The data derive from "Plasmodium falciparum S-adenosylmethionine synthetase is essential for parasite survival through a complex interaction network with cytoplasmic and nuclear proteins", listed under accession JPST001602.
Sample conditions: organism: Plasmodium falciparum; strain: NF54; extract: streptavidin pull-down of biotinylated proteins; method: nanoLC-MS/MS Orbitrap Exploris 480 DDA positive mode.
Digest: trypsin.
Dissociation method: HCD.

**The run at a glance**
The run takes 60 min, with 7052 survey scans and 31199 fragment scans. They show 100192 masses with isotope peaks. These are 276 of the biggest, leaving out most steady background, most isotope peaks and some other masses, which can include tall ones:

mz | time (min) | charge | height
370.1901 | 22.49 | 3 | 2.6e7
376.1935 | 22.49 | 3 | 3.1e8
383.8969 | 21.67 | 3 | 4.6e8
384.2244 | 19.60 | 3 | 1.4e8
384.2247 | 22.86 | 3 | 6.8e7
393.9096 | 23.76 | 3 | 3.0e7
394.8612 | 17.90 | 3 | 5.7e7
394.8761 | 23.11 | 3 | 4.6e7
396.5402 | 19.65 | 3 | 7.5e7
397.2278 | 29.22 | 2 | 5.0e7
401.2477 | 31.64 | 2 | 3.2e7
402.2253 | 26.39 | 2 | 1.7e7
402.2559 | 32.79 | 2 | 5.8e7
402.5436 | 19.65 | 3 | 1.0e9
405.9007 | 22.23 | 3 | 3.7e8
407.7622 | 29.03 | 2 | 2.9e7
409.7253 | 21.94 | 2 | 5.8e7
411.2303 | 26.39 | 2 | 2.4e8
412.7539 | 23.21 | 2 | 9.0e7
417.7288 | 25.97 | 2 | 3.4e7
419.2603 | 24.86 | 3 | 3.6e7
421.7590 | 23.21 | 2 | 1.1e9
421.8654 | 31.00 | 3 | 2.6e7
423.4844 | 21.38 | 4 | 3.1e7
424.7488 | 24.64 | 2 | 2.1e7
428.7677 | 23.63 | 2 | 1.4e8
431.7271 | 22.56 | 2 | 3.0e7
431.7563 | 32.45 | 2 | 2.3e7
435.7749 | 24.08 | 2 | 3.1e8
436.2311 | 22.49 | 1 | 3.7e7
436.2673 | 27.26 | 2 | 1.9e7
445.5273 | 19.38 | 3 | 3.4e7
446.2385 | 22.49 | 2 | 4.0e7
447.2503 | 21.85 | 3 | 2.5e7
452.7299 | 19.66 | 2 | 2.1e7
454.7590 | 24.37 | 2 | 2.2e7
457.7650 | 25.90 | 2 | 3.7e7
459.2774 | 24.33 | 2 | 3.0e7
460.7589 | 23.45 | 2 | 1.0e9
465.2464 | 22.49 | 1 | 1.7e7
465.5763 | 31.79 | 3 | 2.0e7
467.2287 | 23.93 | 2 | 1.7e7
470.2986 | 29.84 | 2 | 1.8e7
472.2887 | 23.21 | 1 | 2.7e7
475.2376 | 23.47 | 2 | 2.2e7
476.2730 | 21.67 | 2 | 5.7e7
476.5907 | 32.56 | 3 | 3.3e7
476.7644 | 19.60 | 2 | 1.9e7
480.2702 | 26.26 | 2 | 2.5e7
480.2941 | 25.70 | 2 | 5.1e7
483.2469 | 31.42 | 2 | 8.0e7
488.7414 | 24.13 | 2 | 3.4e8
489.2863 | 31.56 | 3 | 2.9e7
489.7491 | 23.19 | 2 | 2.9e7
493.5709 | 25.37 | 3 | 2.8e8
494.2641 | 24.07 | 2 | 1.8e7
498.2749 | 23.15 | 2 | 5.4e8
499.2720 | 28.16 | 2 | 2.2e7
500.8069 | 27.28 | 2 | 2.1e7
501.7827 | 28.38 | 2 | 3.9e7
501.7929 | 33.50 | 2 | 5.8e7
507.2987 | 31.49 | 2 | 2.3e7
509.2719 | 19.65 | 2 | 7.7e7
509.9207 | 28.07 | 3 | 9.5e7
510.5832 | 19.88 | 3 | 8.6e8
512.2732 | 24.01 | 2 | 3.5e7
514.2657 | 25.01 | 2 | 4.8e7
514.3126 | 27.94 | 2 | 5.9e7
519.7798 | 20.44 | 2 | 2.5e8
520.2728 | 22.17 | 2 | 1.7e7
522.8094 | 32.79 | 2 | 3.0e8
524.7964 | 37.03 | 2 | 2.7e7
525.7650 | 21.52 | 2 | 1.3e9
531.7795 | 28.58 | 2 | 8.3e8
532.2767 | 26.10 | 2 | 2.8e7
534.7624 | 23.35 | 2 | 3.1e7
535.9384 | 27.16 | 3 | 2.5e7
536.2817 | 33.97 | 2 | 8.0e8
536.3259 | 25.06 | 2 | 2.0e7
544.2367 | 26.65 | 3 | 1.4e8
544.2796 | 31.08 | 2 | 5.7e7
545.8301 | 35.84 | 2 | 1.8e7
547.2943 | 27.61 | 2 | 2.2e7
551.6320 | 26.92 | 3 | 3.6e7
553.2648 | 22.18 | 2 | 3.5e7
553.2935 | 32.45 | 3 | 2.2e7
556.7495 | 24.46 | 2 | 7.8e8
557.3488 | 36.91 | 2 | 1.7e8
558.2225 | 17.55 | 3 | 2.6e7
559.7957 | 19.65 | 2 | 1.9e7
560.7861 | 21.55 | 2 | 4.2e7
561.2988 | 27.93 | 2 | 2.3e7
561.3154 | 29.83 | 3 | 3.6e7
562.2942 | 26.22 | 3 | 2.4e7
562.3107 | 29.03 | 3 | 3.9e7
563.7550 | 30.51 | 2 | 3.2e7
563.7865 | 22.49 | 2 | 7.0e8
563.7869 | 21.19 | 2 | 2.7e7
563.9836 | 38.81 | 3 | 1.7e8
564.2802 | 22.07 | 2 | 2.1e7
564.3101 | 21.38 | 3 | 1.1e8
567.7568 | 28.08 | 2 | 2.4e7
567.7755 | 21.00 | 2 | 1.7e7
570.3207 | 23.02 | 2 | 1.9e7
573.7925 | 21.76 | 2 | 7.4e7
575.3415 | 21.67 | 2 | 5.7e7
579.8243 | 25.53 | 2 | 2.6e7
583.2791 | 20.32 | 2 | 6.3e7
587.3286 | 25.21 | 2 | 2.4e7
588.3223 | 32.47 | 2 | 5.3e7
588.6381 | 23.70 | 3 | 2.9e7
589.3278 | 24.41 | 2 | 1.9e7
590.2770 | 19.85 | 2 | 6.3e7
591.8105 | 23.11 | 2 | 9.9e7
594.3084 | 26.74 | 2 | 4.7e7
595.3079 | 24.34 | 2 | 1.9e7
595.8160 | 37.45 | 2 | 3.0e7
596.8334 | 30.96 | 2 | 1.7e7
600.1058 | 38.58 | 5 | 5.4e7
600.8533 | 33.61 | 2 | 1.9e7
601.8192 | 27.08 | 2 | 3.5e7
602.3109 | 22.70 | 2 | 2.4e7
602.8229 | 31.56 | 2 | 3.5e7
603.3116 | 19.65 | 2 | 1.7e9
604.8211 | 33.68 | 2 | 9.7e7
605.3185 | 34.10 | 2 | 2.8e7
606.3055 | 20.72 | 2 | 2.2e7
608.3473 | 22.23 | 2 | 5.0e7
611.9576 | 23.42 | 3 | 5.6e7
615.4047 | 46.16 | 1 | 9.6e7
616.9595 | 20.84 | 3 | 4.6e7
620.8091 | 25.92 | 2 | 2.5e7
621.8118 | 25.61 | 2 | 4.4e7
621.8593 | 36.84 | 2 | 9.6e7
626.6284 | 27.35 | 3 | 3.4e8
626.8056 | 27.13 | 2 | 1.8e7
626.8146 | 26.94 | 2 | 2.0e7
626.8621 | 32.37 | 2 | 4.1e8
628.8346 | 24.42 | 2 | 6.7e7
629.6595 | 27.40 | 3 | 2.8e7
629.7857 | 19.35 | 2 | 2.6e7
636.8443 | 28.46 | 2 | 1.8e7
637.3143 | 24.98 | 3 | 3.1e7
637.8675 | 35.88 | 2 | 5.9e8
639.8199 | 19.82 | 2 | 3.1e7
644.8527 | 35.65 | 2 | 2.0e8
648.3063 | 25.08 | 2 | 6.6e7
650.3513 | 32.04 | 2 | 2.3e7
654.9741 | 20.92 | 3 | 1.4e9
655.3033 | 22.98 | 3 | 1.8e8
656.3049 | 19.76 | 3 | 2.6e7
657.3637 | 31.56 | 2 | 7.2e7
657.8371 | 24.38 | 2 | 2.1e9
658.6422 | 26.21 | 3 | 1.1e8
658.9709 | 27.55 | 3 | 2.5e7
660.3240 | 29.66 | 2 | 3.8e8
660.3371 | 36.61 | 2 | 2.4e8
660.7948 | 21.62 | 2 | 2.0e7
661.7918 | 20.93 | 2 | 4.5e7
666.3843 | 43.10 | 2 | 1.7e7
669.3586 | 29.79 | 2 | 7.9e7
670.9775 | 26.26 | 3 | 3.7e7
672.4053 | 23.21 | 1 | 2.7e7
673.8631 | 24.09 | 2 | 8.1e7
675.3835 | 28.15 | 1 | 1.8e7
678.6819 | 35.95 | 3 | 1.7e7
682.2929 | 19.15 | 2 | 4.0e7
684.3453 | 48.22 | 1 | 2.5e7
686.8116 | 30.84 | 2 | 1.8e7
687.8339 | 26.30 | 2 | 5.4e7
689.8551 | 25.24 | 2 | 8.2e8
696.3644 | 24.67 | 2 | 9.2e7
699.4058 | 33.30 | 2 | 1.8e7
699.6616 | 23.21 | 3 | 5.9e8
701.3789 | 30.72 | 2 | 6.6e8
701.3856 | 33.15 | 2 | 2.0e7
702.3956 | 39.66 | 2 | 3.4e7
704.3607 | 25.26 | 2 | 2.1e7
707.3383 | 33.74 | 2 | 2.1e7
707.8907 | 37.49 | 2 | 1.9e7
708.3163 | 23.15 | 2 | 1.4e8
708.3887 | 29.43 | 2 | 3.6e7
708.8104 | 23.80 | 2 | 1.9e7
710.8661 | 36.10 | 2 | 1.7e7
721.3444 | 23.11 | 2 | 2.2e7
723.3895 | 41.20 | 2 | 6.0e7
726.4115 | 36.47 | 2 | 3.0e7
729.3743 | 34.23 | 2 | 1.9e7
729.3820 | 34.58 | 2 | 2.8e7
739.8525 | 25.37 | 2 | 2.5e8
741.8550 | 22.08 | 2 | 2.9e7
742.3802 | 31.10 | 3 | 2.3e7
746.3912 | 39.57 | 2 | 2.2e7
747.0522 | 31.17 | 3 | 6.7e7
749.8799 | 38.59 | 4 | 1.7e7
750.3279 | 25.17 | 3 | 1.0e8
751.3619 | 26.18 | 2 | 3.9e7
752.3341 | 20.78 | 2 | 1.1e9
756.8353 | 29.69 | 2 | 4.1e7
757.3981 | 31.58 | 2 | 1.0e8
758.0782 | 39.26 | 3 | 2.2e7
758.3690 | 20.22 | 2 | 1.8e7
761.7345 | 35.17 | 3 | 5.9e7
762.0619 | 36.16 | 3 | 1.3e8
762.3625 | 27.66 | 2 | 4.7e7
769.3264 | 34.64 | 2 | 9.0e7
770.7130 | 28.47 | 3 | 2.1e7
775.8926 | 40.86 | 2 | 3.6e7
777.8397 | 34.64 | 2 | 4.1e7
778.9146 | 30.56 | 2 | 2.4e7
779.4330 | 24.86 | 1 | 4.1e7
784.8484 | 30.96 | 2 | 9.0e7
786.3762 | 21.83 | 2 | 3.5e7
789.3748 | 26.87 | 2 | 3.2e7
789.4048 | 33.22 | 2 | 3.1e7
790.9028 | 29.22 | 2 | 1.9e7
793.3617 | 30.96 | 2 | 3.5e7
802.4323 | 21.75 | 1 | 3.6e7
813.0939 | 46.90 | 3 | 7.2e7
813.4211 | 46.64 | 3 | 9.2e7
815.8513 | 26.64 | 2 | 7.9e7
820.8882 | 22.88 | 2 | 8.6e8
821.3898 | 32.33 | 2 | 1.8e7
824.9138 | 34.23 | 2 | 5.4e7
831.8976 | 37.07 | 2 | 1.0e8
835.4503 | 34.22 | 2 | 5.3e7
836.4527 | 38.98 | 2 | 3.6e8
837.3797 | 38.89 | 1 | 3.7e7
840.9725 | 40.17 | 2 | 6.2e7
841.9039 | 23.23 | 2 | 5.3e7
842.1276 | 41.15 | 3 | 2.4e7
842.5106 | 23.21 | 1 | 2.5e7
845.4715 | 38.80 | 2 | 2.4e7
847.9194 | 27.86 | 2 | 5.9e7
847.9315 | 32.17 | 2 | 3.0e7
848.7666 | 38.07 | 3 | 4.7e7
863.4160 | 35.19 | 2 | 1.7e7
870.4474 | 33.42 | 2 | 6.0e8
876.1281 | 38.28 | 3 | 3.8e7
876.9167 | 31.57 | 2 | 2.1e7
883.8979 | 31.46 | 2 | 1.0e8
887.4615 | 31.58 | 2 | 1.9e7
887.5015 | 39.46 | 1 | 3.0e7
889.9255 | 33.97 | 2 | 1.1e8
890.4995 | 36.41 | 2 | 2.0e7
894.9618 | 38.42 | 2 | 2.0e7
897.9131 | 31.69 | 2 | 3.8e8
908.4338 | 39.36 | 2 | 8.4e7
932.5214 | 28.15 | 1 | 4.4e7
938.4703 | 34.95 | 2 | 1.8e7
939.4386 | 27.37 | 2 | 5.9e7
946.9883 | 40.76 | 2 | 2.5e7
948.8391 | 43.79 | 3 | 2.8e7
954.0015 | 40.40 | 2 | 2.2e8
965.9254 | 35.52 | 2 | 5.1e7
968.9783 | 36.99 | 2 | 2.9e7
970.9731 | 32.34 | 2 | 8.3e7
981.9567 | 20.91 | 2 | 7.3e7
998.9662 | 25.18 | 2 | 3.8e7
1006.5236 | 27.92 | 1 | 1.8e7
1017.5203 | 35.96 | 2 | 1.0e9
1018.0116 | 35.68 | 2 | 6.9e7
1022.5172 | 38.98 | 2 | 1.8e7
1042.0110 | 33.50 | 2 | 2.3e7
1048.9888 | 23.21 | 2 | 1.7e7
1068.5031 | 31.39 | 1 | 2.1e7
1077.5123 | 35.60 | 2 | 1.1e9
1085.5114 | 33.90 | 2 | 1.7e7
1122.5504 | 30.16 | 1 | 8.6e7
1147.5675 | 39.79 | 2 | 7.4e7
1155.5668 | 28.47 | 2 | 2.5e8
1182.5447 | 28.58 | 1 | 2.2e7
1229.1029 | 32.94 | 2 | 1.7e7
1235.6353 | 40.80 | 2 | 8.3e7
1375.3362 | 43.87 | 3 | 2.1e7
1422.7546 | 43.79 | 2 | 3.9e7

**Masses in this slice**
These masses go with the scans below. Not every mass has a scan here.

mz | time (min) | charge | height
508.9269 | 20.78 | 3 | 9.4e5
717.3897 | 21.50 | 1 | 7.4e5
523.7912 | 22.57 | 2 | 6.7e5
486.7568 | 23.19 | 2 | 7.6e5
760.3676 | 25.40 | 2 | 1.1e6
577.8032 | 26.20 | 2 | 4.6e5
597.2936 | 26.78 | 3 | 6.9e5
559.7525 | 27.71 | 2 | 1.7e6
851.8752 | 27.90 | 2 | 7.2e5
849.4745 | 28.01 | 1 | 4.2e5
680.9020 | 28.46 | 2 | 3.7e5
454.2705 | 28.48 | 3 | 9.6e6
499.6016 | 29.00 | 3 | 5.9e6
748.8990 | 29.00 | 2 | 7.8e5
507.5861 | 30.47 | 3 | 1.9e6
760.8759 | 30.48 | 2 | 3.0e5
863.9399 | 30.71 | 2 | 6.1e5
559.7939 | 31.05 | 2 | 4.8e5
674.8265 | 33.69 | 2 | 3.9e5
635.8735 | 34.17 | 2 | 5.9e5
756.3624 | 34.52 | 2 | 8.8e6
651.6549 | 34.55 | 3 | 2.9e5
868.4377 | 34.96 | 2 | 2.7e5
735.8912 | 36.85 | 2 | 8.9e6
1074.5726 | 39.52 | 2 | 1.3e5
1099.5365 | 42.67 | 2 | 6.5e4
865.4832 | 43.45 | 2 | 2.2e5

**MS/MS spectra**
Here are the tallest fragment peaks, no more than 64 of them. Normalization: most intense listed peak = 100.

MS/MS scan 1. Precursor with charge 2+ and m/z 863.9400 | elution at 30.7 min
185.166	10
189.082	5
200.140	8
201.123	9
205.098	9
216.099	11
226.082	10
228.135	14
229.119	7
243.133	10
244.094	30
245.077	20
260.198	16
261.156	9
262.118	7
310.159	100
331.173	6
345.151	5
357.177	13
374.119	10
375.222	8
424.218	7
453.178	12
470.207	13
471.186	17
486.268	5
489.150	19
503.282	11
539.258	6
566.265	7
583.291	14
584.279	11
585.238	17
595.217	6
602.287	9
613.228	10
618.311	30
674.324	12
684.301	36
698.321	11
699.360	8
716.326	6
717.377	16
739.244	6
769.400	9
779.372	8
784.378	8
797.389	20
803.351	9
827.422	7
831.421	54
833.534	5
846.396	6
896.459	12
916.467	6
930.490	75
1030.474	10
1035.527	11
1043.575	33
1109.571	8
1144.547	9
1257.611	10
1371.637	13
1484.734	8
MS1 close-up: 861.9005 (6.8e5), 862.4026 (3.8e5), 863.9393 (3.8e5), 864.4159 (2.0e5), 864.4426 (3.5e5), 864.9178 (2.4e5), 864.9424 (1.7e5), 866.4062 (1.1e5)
Identified fragments: 930.490 y8, 831.421 y7, 684.301 b4, 1043.575 y9, 618.311 y5, 797.389 b5, 585.238 internal DDK(+226.08), 717.377 y6, 260.198 y2, 583.291 internal DK(+226.08)I, 357.177 internal QDI, 896.459 b6, 698.321 internal DDK(+226.08)I, 503.282 y4, 1109.571 b8, 375.222 y3, 699.360 y6-18, 779.372 b5-18
Best match: VDDK(+226.08)IVNVDQDIK
Assignment confidence: 90%
Not ruled out: nothing close

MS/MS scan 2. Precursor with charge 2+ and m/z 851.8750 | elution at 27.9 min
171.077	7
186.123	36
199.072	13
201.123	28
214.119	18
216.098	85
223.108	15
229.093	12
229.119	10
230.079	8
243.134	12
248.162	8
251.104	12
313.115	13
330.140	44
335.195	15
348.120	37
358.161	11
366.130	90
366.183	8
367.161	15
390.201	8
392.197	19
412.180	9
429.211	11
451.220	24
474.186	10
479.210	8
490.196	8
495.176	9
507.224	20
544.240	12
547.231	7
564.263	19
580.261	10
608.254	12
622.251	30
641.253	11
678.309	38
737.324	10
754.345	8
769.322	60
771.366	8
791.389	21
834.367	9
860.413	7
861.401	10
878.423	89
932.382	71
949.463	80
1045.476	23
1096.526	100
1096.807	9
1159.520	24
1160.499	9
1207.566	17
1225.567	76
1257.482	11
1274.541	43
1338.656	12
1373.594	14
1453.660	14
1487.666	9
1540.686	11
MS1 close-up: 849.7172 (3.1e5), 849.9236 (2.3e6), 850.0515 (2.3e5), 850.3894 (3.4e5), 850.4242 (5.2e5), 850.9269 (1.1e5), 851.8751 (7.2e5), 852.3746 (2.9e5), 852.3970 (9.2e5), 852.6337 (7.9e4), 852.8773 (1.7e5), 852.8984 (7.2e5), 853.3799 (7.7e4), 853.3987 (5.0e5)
Identified fragments: 216.098 b2, 932.382 y7, 769.322 y6, 330.140 b3, 1274.541 y10, 678.309 y11-18^2, 622.251 y5, 1159.520 y9, 1045.476 y8, 507.224 y4, 392.197 y3, 1373.594 y11, 313.115 b3-17, 199.072 b2-17, 544.240 b5, 641.253 b6-17, 429.211 b4, 580.261 y9^2, 412.180 b4-17, 1487.666 y12, 490.196 y4-17, 754.345 b7-17, 771.366 b7
Best match: TNNVDNLYFDDNMK
Assignment confidence: 99%
Not ruled out: nothing close
Looks chimeric with: YSDIEFASLNNDSTK/2 at m/z 852.40, with 248.162 y2, 251.104 b2, 335.195 y3, 366.130 b3, 564.263 y5, 608.254 b5, 791.389 y7, 878.423 y8, 949.463 y9, 1096.526 y10, 1225.567 y11, 1338.656 y12

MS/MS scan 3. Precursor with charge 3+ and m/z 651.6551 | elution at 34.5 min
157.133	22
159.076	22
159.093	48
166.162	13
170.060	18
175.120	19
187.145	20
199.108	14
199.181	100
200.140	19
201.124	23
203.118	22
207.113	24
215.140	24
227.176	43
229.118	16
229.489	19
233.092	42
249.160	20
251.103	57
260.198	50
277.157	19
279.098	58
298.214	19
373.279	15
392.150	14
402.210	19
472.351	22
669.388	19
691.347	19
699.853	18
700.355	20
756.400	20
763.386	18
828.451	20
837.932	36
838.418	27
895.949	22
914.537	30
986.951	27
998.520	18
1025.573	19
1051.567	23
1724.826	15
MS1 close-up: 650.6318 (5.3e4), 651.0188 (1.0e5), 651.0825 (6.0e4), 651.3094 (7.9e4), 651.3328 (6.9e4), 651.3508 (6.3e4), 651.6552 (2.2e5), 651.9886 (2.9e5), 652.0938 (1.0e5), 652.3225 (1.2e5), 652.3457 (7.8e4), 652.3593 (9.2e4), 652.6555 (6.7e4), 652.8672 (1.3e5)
Identified fragments: 279.098 b2, 251.103 a2, 260.198 y2, 837.932 y14^2, 914.537 y8, 472.351 y4, 756.400 y13^2, 700.355 y12^2 M+1, 187.145 y3^2, 691.347 y12-17^2, 699.853 y12^2, 373.279 y3
Best match: YDYLESMHNNVDVLLK
Assignment confidence: 90%
Not ruled out: nothing close

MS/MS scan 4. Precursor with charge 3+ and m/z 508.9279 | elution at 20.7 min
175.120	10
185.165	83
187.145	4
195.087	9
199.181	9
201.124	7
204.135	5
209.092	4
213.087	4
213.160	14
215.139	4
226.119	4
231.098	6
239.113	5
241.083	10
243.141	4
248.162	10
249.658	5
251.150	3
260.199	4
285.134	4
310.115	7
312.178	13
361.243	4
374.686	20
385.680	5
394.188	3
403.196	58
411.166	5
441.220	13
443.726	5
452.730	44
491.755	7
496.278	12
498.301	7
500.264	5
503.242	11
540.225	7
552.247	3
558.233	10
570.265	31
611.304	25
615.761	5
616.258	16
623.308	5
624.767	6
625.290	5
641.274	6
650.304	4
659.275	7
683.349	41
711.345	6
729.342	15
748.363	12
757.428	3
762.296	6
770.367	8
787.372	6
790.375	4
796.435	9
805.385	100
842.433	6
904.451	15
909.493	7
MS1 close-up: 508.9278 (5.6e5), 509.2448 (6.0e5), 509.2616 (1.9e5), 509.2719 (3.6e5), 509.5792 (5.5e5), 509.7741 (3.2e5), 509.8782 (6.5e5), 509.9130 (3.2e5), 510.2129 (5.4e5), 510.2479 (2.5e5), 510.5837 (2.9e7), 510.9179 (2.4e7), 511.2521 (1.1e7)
Identified fragments: 683.349 y5, 570.265 y4, 616.258 b5, 729.342 b6, 312.178 y2, 441.220 y3, 175.120 y1, 796.435 y6, 842.433 b7, 226.119 b2-17, 552.247 y4-18
Best match: NKEEDILLEEHR
Assignment confidence: 99%
Not ruled out: nothing close

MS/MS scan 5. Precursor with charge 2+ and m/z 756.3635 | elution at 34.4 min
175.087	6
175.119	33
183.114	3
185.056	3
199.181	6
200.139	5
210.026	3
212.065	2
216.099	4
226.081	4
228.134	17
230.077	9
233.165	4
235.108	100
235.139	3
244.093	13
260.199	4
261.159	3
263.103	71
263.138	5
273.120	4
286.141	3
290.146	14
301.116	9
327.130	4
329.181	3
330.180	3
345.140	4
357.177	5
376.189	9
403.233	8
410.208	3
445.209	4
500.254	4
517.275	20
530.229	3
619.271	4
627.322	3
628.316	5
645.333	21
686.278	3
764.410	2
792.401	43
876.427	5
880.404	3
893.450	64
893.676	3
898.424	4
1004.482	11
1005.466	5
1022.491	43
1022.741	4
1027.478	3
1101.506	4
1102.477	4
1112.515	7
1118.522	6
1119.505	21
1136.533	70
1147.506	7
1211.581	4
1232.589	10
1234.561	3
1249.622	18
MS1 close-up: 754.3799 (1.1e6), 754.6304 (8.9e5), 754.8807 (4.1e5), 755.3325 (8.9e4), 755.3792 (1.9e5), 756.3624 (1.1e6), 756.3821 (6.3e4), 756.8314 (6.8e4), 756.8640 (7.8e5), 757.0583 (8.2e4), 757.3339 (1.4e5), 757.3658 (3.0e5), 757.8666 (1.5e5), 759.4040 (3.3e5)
Identified fragments: 235.108 a2, 263.103 b2, 1136.533 y9, 893.450 y7, 1022.491 y8, 792.401 y6, 175.119 y1, 1119.505 y9-17, 645.333 y5, 517.275 y4, 1249.622 y10, 228.134 internal LN, 290.146 y2, 244.093 internal NE, 1004.482 y8-18, 1232.589 y10-17, 376.189 b3, 403.233 y3, 1118.522 y9-18, 200.139 internal LN-28, 1005.466 y8-17, 876.427 y7-17, 357.177 internal LNE, 226.081 internal NE-18, 327.130 internal NET-18, 216.099 internal NE-28, 233.165 internal FL-28, 619.271 b5, 345.140 internal NET, 500.254 y4-17, 273.120 y2-17, 261.159 internal FL, 627.322 y5-18
Best match: DFLNETFQNIDR
Assignment confidence: 99%
Not ruled out: nothing close

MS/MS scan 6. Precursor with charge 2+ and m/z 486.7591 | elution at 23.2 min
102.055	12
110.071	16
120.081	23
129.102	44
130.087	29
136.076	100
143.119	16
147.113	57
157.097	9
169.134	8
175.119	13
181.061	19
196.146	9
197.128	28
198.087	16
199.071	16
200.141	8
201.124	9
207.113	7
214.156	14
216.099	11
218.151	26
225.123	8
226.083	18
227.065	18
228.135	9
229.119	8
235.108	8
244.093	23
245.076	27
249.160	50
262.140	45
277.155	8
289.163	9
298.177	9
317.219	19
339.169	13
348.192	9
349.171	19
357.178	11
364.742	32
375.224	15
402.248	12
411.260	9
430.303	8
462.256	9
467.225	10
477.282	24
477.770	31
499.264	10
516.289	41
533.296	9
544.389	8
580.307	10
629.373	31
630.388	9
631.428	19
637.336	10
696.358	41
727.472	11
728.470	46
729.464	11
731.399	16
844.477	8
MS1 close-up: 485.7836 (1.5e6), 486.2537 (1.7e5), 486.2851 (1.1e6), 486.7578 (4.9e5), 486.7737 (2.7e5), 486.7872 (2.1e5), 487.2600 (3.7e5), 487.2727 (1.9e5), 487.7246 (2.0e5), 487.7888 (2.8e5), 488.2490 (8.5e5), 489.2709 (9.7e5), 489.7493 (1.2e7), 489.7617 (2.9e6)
Identified fragments: 136.076 Imm-Y, 147.113 y1, 249.160 a2, 262.140 y2, 129.102 y1-18, 696.358 y6, 130.087 y1-17, 349.171 y3, 348.192 internal IYA, 462.256 y4, 533.296 y5, 277.155 b2
Best match: YIYAISDK
Assignment confidence: 99%
Not ruled out: nothing close

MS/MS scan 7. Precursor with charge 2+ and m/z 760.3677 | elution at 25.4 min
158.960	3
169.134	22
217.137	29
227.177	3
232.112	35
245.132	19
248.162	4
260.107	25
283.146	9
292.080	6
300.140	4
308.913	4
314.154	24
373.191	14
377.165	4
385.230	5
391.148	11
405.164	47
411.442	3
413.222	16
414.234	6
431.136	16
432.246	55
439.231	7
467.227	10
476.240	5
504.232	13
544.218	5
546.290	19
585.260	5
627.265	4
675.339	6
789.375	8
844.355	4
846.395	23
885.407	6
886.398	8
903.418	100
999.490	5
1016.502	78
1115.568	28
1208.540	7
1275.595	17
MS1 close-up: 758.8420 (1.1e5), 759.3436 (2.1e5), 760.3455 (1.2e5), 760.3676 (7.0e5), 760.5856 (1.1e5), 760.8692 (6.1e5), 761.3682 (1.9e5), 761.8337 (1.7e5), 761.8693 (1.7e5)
Identified fragments: 903.418 y9, 1016.502 y10, 432.246 y4, 405.164 b3, 232.112 internal C(+57.02)V-28, 217.137 a2, 1115.568 y11, 260.107 internal C(+57.02)V, 846.395 y8, 245.132 b2, 546.290 y5, 1275.595 y12, 373.191 internal C(+57.02)VL, 504.232 b4, 391.148 internal MC(+57.02)V, 886.398 y9-17, 789.375 y7, 292.080 internal MC(+57.02), 675.339 y6, 885.407 y9-18, 414.234 y4-18, 476.240 a4, 377.165 a3, 248.162 y2
Best match: LMC(+57.02)VLGGNENPSTK
Assignment confidence: 99%
Not ruled out: nothing close

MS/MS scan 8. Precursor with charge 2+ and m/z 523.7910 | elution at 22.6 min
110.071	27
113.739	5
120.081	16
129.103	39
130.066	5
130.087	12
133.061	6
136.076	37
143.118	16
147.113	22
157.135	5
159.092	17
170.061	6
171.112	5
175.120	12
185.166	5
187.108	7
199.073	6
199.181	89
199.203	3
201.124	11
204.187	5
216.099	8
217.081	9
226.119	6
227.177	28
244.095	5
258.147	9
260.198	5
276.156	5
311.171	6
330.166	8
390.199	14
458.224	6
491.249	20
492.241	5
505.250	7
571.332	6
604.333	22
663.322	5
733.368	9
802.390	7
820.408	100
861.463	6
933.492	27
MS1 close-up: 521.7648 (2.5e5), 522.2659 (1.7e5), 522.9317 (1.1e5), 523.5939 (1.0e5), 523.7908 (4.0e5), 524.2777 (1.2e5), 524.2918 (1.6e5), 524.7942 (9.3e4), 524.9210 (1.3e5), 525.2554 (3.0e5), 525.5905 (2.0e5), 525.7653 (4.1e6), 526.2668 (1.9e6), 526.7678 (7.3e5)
Identified fragments: 820.408 y7, 199.181 a2, 129.103 y1-18, 227.177 b2, 933.492 y8, 147.113 y1, 604.333 y5, 491.249 y4, 390.199 y3, 130.087 y1-17, 201.124 internal LS, 733.368 y6, 258.147 y2-18, 217.081 internal SE, 330.166 internal LSE, 216.099 internal TN, 802.390 y7-18, 199.073 internal SE-18, 458.224 internal ELTN, 244.095 internal NE, 276.156 y2
Best match: ILSELTNEK
Assignment confidence: 99%
Not ruled out: nothing close

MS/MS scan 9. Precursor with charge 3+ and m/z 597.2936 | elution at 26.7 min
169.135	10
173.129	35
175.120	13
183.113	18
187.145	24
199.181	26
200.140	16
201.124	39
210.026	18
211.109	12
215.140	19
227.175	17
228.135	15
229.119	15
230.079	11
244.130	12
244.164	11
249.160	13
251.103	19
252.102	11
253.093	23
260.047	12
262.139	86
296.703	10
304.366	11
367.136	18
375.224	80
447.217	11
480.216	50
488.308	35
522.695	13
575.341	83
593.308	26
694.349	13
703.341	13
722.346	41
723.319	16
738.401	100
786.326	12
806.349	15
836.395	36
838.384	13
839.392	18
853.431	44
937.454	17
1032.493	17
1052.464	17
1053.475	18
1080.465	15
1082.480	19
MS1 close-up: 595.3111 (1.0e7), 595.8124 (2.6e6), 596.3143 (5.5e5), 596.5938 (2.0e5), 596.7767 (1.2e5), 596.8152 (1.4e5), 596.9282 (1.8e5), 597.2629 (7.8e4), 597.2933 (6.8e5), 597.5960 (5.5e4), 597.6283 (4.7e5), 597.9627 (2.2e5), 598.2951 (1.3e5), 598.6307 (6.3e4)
Identified fragments: 738.401 y6, 262.139 y2, 575.341 y5, 375.224 y3, 480.216 b4, 853.431 y7, 722.346 b6, 201.124 internal SL, 836.395 b7, 173.129 internal SL-28, 488.308 y4, 593.308 b5, 199.181 internal LL-28, 253.093 internal DH, 251.103 internal YS, 183.113 internal SL-18, 1053.475 b9 M+1, 367.136 internal NDH, 1052.464 b9, 937.454 b8, 227.175 internal LL, 200.140 a2, 228.135 b2, 229.119 internal LD, 694.349 a6, 211.109 b2-17, 244.130 y2-18, 230.079 internal ND
Best match: LNDHLENTDYSLLDK
Assignment confidence: 99%
Not ruled out: nothing close

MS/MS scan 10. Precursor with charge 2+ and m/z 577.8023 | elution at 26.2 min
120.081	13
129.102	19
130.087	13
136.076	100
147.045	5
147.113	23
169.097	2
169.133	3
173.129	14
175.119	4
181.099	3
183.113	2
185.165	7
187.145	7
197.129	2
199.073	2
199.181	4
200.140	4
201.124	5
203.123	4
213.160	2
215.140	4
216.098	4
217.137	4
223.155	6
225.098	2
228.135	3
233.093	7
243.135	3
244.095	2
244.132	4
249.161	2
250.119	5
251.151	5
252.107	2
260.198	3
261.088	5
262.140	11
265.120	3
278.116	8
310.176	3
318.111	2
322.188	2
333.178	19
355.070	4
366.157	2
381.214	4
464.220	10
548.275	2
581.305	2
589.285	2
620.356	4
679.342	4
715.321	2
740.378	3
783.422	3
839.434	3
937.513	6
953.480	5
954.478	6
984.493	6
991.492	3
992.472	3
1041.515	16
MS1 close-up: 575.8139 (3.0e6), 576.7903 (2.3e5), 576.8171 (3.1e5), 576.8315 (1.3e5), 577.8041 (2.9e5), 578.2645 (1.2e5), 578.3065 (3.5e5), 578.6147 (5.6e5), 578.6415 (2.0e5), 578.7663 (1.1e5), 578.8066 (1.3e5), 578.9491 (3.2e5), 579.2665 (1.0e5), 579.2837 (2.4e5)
Identified fragments: 136.076 Imm-Y, 1041.515 y10, 120.081 Imm-F, 984.493 y9, 175.119 y1, 620.356 y5, 200.140 a3, 228.135 b3, 783.422 y6, 322.188 y2
Best match: IGGGSYAQVFR
Assignment confidence: 99%
Not ruled out: nothing close

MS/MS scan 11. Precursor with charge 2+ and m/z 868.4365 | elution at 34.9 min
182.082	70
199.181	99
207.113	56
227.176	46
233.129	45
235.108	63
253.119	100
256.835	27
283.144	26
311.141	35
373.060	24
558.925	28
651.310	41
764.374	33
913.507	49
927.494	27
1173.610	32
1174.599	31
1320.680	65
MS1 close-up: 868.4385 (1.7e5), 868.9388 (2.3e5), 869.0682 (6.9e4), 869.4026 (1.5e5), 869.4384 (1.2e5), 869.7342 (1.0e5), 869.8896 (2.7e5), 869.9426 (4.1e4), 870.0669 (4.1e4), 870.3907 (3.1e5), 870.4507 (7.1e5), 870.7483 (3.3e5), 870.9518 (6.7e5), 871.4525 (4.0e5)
Identified fragments: 253.119 y2, 199.181 a2, 182.082 y1, 1320.680 b11, 235.108 y2-18, 913.507 b8, 227.176 b2, 311.141 internal YF, 1173.610 b10, 283.144 internal YF-28
Best match: ILSNELKDPYFYAY
Assignment confidence: 90%
Not ruled out: nothing close

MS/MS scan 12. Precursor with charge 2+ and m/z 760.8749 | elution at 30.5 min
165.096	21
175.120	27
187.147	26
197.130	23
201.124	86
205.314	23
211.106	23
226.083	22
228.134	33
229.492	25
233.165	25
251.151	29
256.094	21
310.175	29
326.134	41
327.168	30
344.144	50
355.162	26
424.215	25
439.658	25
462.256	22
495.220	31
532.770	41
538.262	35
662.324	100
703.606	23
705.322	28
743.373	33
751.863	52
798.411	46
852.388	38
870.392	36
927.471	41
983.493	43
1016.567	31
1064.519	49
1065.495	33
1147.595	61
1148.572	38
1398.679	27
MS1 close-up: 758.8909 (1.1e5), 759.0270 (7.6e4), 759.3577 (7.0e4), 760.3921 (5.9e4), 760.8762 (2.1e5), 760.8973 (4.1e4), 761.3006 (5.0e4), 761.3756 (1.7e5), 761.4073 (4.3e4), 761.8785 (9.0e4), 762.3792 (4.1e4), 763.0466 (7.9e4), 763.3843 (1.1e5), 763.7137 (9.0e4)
Identified fragments: 201.124 a2, 751.863 precursor-18^2, 344.144 b3, 1064.519 y8, 798.411 y6, 983.493 b8, 326.134 b3-18, 927.471 y7, 532.770 y8^2, 852.388 b7-18, 870.392 b7, 538.262 y4, 228.134 internal IN, 495.220 internal DLHE, 251.151 internal LH, 310.175 y2, 705.322 b6-18, 424.215 y3, 211.106 b2-18
Best match: EVDLHEFINNYK
Assignment confidence: 99%
Not ruled out: nothing close

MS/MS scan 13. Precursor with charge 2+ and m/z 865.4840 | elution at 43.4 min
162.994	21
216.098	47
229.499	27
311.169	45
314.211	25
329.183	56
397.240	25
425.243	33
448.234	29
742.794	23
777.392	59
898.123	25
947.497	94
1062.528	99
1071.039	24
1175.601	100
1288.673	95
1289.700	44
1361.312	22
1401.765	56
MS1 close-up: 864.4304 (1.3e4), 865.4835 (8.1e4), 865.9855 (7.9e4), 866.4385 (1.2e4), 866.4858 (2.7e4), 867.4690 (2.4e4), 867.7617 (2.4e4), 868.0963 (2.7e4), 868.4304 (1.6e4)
Identified fragments: 1175.601 y10, 1062.528 y9, 1288.673 y11, 947.497 y8, 777.392 y6, 329.183 b3, 1401.765 y12, 216.098 b2, 311.169 b3-18, 425.243 b4-17, 448.234 y3, 314.211 internal SII
Best match: QSIILLDGISEISWR
Assignment confidence: 99%
Not ruled out: nothing close

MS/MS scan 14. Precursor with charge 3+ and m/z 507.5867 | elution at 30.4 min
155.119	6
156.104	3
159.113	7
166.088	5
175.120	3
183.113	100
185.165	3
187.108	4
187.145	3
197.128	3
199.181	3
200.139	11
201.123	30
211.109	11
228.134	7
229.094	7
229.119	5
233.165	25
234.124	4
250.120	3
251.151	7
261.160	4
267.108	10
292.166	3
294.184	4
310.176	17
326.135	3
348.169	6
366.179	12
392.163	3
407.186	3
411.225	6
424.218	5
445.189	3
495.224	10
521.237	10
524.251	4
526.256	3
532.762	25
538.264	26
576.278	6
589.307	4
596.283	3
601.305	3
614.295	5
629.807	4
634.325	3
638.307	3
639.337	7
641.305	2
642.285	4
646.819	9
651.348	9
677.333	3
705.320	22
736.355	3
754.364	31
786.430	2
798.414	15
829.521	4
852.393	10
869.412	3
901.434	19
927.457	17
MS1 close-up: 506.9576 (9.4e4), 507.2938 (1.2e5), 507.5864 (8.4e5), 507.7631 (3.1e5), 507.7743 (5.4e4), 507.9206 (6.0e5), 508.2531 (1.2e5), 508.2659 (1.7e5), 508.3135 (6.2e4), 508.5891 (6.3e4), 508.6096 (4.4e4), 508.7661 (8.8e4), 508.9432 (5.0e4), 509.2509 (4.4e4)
Same neutral mass as scan 12, at another charge and at about the same time. Shared peaks include that scan's y2, y3, y4, y6, y7 and y8^2.
Identified fragments: 201.123 a2, 538.264 y4, 532.762 y8^2, 705.320 b6-18, 310.176 y2, 927.457 y7, 798.414 y6, 366.179 internal DLH, 211.109 b2-18, 852.393 b7-18, 495.224 internal DLHE, 521.237 y4-17, 646.819 y10^2, 651.348 y5, 576.278 b5-18, 424.218 y3, 229.119 b2, 589.307 y9^2, 524.251 y8-17^2, 638.307 y10-17^2, 326.135 b3-18, 292.166 y2-18, 634.325 y5-17
Best match: EVDLHEFINNYK
Assignment confidence: 99%
Not ruled out: nothing close

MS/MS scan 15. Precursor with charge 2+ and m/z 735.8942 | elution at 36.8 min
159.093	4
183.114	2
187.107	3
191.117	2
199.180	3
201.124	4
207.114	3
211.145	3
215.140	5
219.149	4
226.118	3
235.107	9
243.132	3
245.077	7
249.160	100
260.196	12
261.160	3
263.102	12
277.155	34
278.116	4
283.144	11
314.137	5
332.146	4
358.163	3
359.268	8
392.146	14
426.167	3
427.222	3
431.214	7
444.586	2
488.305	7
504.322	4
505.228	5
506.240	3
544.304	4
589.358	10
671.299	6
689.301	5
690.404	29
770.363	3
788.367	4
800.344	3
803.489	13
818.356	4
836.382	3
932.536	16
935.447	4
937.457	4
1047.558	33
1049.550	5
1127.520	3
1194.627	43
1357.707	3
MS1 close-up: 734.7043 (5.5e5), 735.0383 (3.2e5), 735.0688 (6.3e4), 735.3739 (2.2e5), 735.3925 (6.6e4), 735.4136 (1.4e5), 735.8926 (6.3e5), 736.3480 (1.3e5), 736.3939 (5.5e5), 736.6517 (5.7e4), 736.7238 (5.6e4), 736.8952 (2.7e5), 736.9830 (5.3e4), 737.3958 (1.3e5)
Identified fragments: 249.160 a2, 1194.627 y10, 277.155 b2, 1047.558 y9, 690.404 y6, 932.536 y8, 392.146 internal FDE, 803.489 y7, 263.102 internal FD, 260.196 y2, 589.358 y5, 235.107 internal FD-28, 359.268 y3, 488.305 y4, 431.214 internal TTEV, 245.077 internal DE, 505.228 internal FDEI, 215.140 internal IT, 314.137 internal TTE-18, 332.146 internal TTE, 1357.707 y11, 358.163 internal DEI, 243.132 internal EI, 426.167 internal YFD
Best match: LYFDEITTEVIK
Assignment confidence: 99%
Not ruled out: nothing close

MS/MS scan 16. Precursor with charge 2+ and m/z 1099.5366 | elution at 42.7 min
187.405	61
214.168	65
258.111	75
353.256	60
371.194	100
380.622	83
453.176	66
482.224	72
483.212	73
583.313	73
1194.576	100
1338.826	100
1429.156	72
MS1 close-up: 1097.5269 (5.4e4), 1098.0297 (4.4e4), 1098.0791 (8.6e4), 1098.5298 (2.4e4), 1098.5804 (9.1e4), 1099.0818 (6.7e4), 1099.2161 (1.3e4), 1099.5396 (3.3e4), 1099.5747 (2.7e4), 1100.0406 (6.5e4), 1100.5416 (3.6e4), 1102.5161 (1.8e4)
Identified fragments: 1194.576 y10, 371.194 b3, 258.111 b2, 483.212 b4-17, 583.313 y5, 482.224 b4-18
Best match: QELEIYLDGVEYYFTTSK
Assignment confidence: 60%
Not ruled out: something unlisted - 40%

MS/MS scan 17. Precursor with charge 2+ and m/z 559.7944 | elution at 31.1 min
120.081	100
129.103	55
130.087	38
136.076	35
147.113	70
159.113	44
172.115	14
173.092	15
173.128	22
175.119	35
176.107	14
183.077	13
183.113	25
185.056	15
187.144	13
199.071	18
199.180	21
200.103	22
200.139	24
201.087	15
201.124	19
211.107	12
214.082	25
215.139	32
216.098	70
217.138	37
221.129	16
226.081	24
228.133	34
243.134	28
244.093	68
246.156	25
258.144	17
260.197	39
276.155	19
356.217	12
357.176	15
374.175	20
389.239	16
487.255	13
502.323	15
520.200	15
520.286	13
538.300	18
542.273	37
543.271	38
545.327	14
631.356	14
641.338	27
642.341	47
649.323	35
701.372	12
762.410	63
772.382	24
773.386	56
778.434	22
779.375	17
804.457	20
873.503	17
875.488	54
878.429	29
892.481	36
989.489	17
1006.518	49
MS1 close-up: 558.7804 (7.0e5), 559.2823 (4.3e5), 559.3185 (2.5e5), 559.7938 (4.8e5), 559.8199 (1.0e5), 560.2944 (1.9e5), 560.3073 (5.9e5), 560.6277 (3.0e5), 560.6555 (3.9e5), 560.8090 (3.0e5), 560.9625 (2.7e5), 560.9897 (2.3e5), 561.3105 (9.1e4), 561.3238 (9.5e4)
Identified fragments: 216.098 a2, 147.113 y1, 244.093 b2, 762.410 y6, 129.103 y1-18, 875.488 y7, 130.087 y1-17, 649.323 y5, 226.081 b2-18, 374.175 internal IEM, 276.155 y2, 258.144 y2-18, 389.239 y3, 357.176 b3, 520.286 y4, 356.217 internal EII
Best match: NEIIEMIEK
Assignment confidence: 99%
Not ruled out: nothing close

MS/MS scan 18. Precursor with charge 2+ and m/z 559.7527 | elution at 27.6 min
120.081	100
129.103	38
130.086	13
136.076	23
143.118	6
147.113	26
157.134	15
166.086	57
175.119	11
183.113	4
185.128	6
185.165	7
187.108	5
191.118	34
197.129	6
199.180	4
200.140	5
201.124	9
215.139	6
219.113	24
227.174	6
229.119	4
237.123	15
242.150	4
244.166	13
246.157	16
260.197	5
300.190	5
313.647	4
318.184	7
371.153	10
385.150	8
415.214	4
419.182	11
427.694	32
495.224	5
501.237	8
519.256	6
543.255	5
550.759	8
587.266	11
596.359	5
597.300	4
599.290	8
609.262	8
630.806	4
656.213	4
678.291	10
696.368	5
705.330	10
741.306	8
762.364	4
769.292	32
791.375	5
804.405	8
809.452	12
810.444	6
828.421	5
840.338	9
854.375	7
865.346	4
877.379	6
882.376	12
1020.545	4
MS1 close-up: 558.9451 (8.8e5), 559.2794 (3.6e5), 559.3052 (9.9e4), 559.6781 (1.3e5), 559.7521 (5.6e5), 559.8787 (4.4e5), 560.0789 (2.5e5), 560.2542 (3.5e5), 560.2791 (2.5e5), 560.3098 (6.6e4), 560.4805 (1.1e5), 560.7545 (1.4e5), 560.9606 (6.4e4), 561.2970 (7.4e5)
Identified fragments: 120.081 Imm-F, 166.086 y1, 769.292 b6, 219.113 y2-18, 237.123 y2, 882.376 b7, 201.124 a2, 609.262 b5, 385.150 b6^2, 495.224 b4, 229.119 b2, 865.346 b7-17
Best match: LDEHNC(+57.02)LAF
Assignment confidence: 99%
Not ruled out: nothing close

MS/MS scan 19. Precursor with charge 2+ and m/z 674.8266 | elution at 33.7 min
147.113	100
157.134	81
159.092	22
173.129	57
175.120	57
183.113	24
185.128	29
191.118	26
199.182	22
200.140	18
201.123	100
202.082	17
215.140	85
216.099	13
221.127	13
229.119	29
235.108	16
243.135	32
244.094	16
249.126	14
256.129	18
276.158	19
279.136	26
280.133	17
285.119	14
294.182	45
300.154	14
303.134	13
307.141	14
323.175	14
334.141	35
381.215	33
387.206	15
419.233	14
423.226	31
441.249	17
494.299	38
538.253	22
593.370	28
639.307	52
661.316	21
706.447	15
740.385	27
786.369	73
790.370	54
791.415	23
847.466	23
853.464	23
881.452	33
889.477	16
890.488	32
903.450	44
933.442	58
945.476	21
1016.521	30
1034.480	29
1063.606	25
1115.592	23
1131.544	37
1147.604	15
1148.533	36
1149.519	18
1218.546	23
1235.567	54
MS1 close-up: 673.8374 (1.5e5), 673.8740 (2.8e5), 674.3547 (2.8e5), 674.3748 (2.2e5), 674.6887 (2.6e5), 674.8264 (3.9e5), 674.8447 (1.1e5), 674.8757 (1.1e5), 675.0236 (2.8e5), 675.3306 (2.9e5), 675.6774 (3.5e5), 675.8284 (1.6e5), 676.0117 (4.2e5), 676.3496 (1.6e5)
Identified fragments: 147.113 y1, 201.123 b2, 786.369 y6, 933.442 y7, 173.129 a2, 1235.567 y10, 639.307 y5, 1148.533 y9, 423.226 y3, 1034.480 y8, 183.113 b2-18, 1218.546 y10-17, 538.253 y4, 276.158 y2, 285.119 internal SNT-18, 303.134 internal SNT
Best match: ISNTFFTDFEK
Assignment confidence: 99%
Not ruled out: nothing close

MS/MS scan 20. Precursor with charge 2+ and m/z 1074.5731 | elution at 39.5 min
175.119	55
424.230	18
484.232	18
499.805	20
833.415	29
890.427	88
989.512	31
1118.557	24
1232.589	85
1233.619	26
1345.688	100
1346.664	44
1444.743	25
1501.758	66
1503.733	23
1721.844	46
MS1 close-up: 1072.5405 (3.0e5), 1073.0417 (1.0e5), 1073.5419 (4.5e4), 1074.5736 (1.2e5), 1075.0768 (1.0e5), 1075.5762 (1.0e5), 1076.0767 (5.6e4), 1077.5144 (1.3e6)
Identified fragments: 1345.688 y12, 890.427 y8, 1232.589 y11, 1501.758 y14, 175.119 y1, 1721.844 y16, 989.512 y9, 833.415 y7, 1444.743 y13, 1118.557 y10
Best match: LLSLGYGVLNEVGLNNTSER
Assignment confidence: 99%
Not ruled out: nothing close

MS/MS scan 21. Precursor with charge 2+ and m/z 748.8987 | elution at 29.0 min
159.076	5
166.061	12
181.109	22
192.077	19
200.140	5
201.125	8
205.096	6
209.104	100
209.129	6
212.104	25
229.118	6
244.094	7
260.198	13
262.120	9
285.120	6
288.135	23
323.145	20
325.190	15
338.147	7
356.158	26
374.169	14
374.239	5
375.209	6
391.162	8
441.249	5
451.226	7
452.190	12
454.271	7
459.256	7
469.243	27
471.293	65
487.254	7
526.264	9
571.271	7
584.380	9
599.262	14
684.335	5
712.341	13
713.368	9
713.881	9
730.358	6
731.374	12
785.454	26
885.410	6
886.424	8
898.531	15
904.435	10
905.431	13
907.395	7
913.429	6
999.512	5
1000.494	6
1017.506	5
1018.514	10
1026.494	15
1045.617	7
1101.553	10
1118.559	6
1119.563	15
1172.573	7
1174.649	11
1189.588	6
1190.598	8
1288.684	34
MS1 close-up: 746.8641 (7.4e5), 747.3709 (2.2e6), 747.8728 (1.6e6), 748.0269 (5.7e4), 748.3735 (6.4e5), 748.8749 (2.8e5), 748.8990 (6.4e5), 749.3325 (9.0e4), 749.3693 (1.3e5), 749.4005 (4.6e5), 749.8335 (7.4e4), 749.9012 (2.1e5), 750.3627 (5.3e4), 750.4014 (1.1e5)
Identified fragments: 209.104 b2, 471.293 y4, 1288.684 y11, 785.454 y7, 212.104 internal PN, 181.109 a2, 323.145 b3, 1026.494 b9, 898.531 y8, 325.190 internal NLP, 599.262 b5, 260.198 y2, 712.341 b6, 452.190 b4, 1174.649 y10, 713.368 y12^2, 584.380 y5, 391.162 internal NEF, 201.125 internal IS, 1045.617 y9, 244.094 internal NE, 454.271 y4-17, 913.429 b8, 374.239 y3
Best match: AHNEFISNLPNIK
Assignment confidence: 99%
Not ruled out: nothing close

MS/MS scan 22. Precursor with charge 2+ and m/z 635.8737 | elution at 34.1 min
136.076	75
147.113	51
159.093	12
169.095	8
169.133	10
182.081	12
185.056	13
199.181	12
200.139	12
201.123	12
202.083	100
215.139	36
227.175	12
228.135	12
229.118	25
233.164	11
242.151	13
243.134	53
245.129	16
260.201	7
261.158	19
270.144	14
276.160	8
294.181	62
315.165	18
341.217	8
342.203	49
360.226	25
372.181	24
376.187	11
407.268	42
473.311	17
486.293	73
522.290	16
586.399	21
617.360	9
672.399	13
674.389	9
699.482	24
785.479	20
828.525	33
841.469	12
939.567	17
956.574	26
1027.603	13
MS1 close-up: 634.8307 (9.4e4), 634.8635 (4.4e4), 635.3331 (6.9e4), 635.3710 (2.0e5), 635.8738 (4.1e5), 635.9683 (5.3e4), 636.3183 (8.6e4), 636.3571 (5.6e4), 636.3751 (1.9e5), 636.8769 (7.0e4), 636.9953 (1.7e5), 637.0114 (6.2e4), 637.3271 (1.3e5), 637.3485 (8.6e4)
Identified fragments: 202.083 b2, 147.113 y1, 828.525 y7, 956.574 y8, 360.226 y3, 699.482 y6, 586.399 y5, 315.165 b3, 939.567 y8-17, 473.311 y4, 185.056 b2-17, 341.217 internal LIN
Best match: SNIQELLINVK
Assignment confidence: 99%
Not ruled out: nothing close

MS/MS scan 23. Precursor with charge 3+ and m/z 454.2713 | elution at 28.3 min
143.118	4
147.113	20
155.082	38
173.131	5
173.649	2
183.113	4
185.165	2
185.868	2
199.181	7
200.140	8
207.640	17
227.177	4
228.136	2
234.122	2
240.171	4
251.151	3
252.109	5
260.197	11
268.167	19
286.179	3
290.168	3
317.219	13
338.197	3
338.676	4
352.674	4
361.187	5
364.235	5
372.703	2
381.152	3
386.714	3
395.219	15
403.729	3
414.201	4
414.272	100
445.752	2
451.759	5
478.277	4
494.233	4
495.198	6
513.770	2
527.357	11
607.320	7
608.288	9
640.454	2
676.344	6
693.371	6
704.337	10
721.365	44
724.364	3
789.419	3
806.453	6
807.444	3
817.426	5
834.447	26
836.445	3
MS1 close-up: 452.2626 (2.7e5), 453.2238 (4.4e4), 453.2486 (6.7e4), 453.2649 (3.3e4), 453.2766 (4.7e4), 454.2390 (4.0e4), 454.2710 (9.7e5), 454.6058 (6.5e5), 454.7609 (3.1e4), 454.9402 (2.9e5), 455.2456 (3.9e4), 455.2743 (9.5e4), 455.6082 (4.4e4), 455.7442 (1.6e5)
Identified fragments: 414.272 y4, 721.365 b6, 155.082 internal PG, 834.447 b7, 147.113 y1, 268.167 internal IPG, 207.640 y4^2, 317.219 y3, 260.197 y2, 527.357 y5, 704.337 b6-17, 200.140 internal NI-28, 607.320 b5, 199.181 a2, 495.198 internal HNEN, 806.453 a7, 693.371 a6, 361.187 b6^2, 817.426 b7-17, 364.235 b3, 252.109 internal HN, 352.674 b6-17^2, 478.277 b4, 227.177 b2, 251.151 internal LH, 381.152 internal HNE, 228.136 internal NI
Best match: LLHNENIIPGIK
Assignment confidence: 99%
Not ruled out: nothing close

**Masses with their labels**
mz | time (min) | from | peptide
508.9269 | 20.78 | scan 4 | NKEEDILLEEHR
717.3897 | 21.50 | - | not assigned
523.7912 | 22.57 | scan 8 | ILSELTNEK
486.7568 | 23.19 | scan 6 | YIYAISDK
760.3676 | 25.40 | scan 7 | LMC(+57.02)VLGGNENPSTK
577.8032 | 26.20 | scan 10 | IGGGSYAQVFR
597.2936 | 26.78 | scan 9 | LNDHLENTDYSLLDK
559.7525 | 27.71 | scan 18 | LDEHNC(+57.02)LAF
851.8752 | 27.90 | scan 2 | TNNVDNLYFDDNMK
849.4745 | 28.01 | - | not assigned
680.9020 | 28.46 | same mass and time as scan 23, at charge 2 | LLHNENIIPGIK
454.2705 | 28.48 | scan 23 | LLHNENIIPGIK
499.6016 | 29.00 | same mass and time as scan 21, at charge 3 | AHNEFISNLPNIK
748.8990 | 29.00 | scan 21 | AHNEFISNLPNIK
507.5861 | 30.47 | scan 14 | EVDLHEFINNYK
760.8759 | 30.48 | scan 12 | EVDLHEFINNYK
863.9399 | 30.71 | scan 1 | VDDK(+226.08)IVNVDQDIK
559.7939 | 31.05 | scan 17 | NEIIEMIEK
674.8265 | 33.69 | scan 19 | ISNTFFTDFEK
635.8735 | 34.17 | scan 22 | SNIQELLINVK
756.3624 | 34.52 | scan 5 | DFLNETFQNIDR
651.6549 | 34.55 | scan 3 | YDYLESMHNNVDVLLK
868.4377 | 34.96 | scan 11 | ILSNELKDPYFYAY
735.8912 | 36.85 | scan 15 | LYFDEITTEVIK
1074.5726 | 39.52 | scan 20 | LLSLGYGVLNEVGLNNTSER
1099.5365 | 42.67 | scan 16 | QELEIYLDGVEYYFTTSK (uncertain)
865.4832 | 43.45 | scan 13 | QSIILLDGISEISWR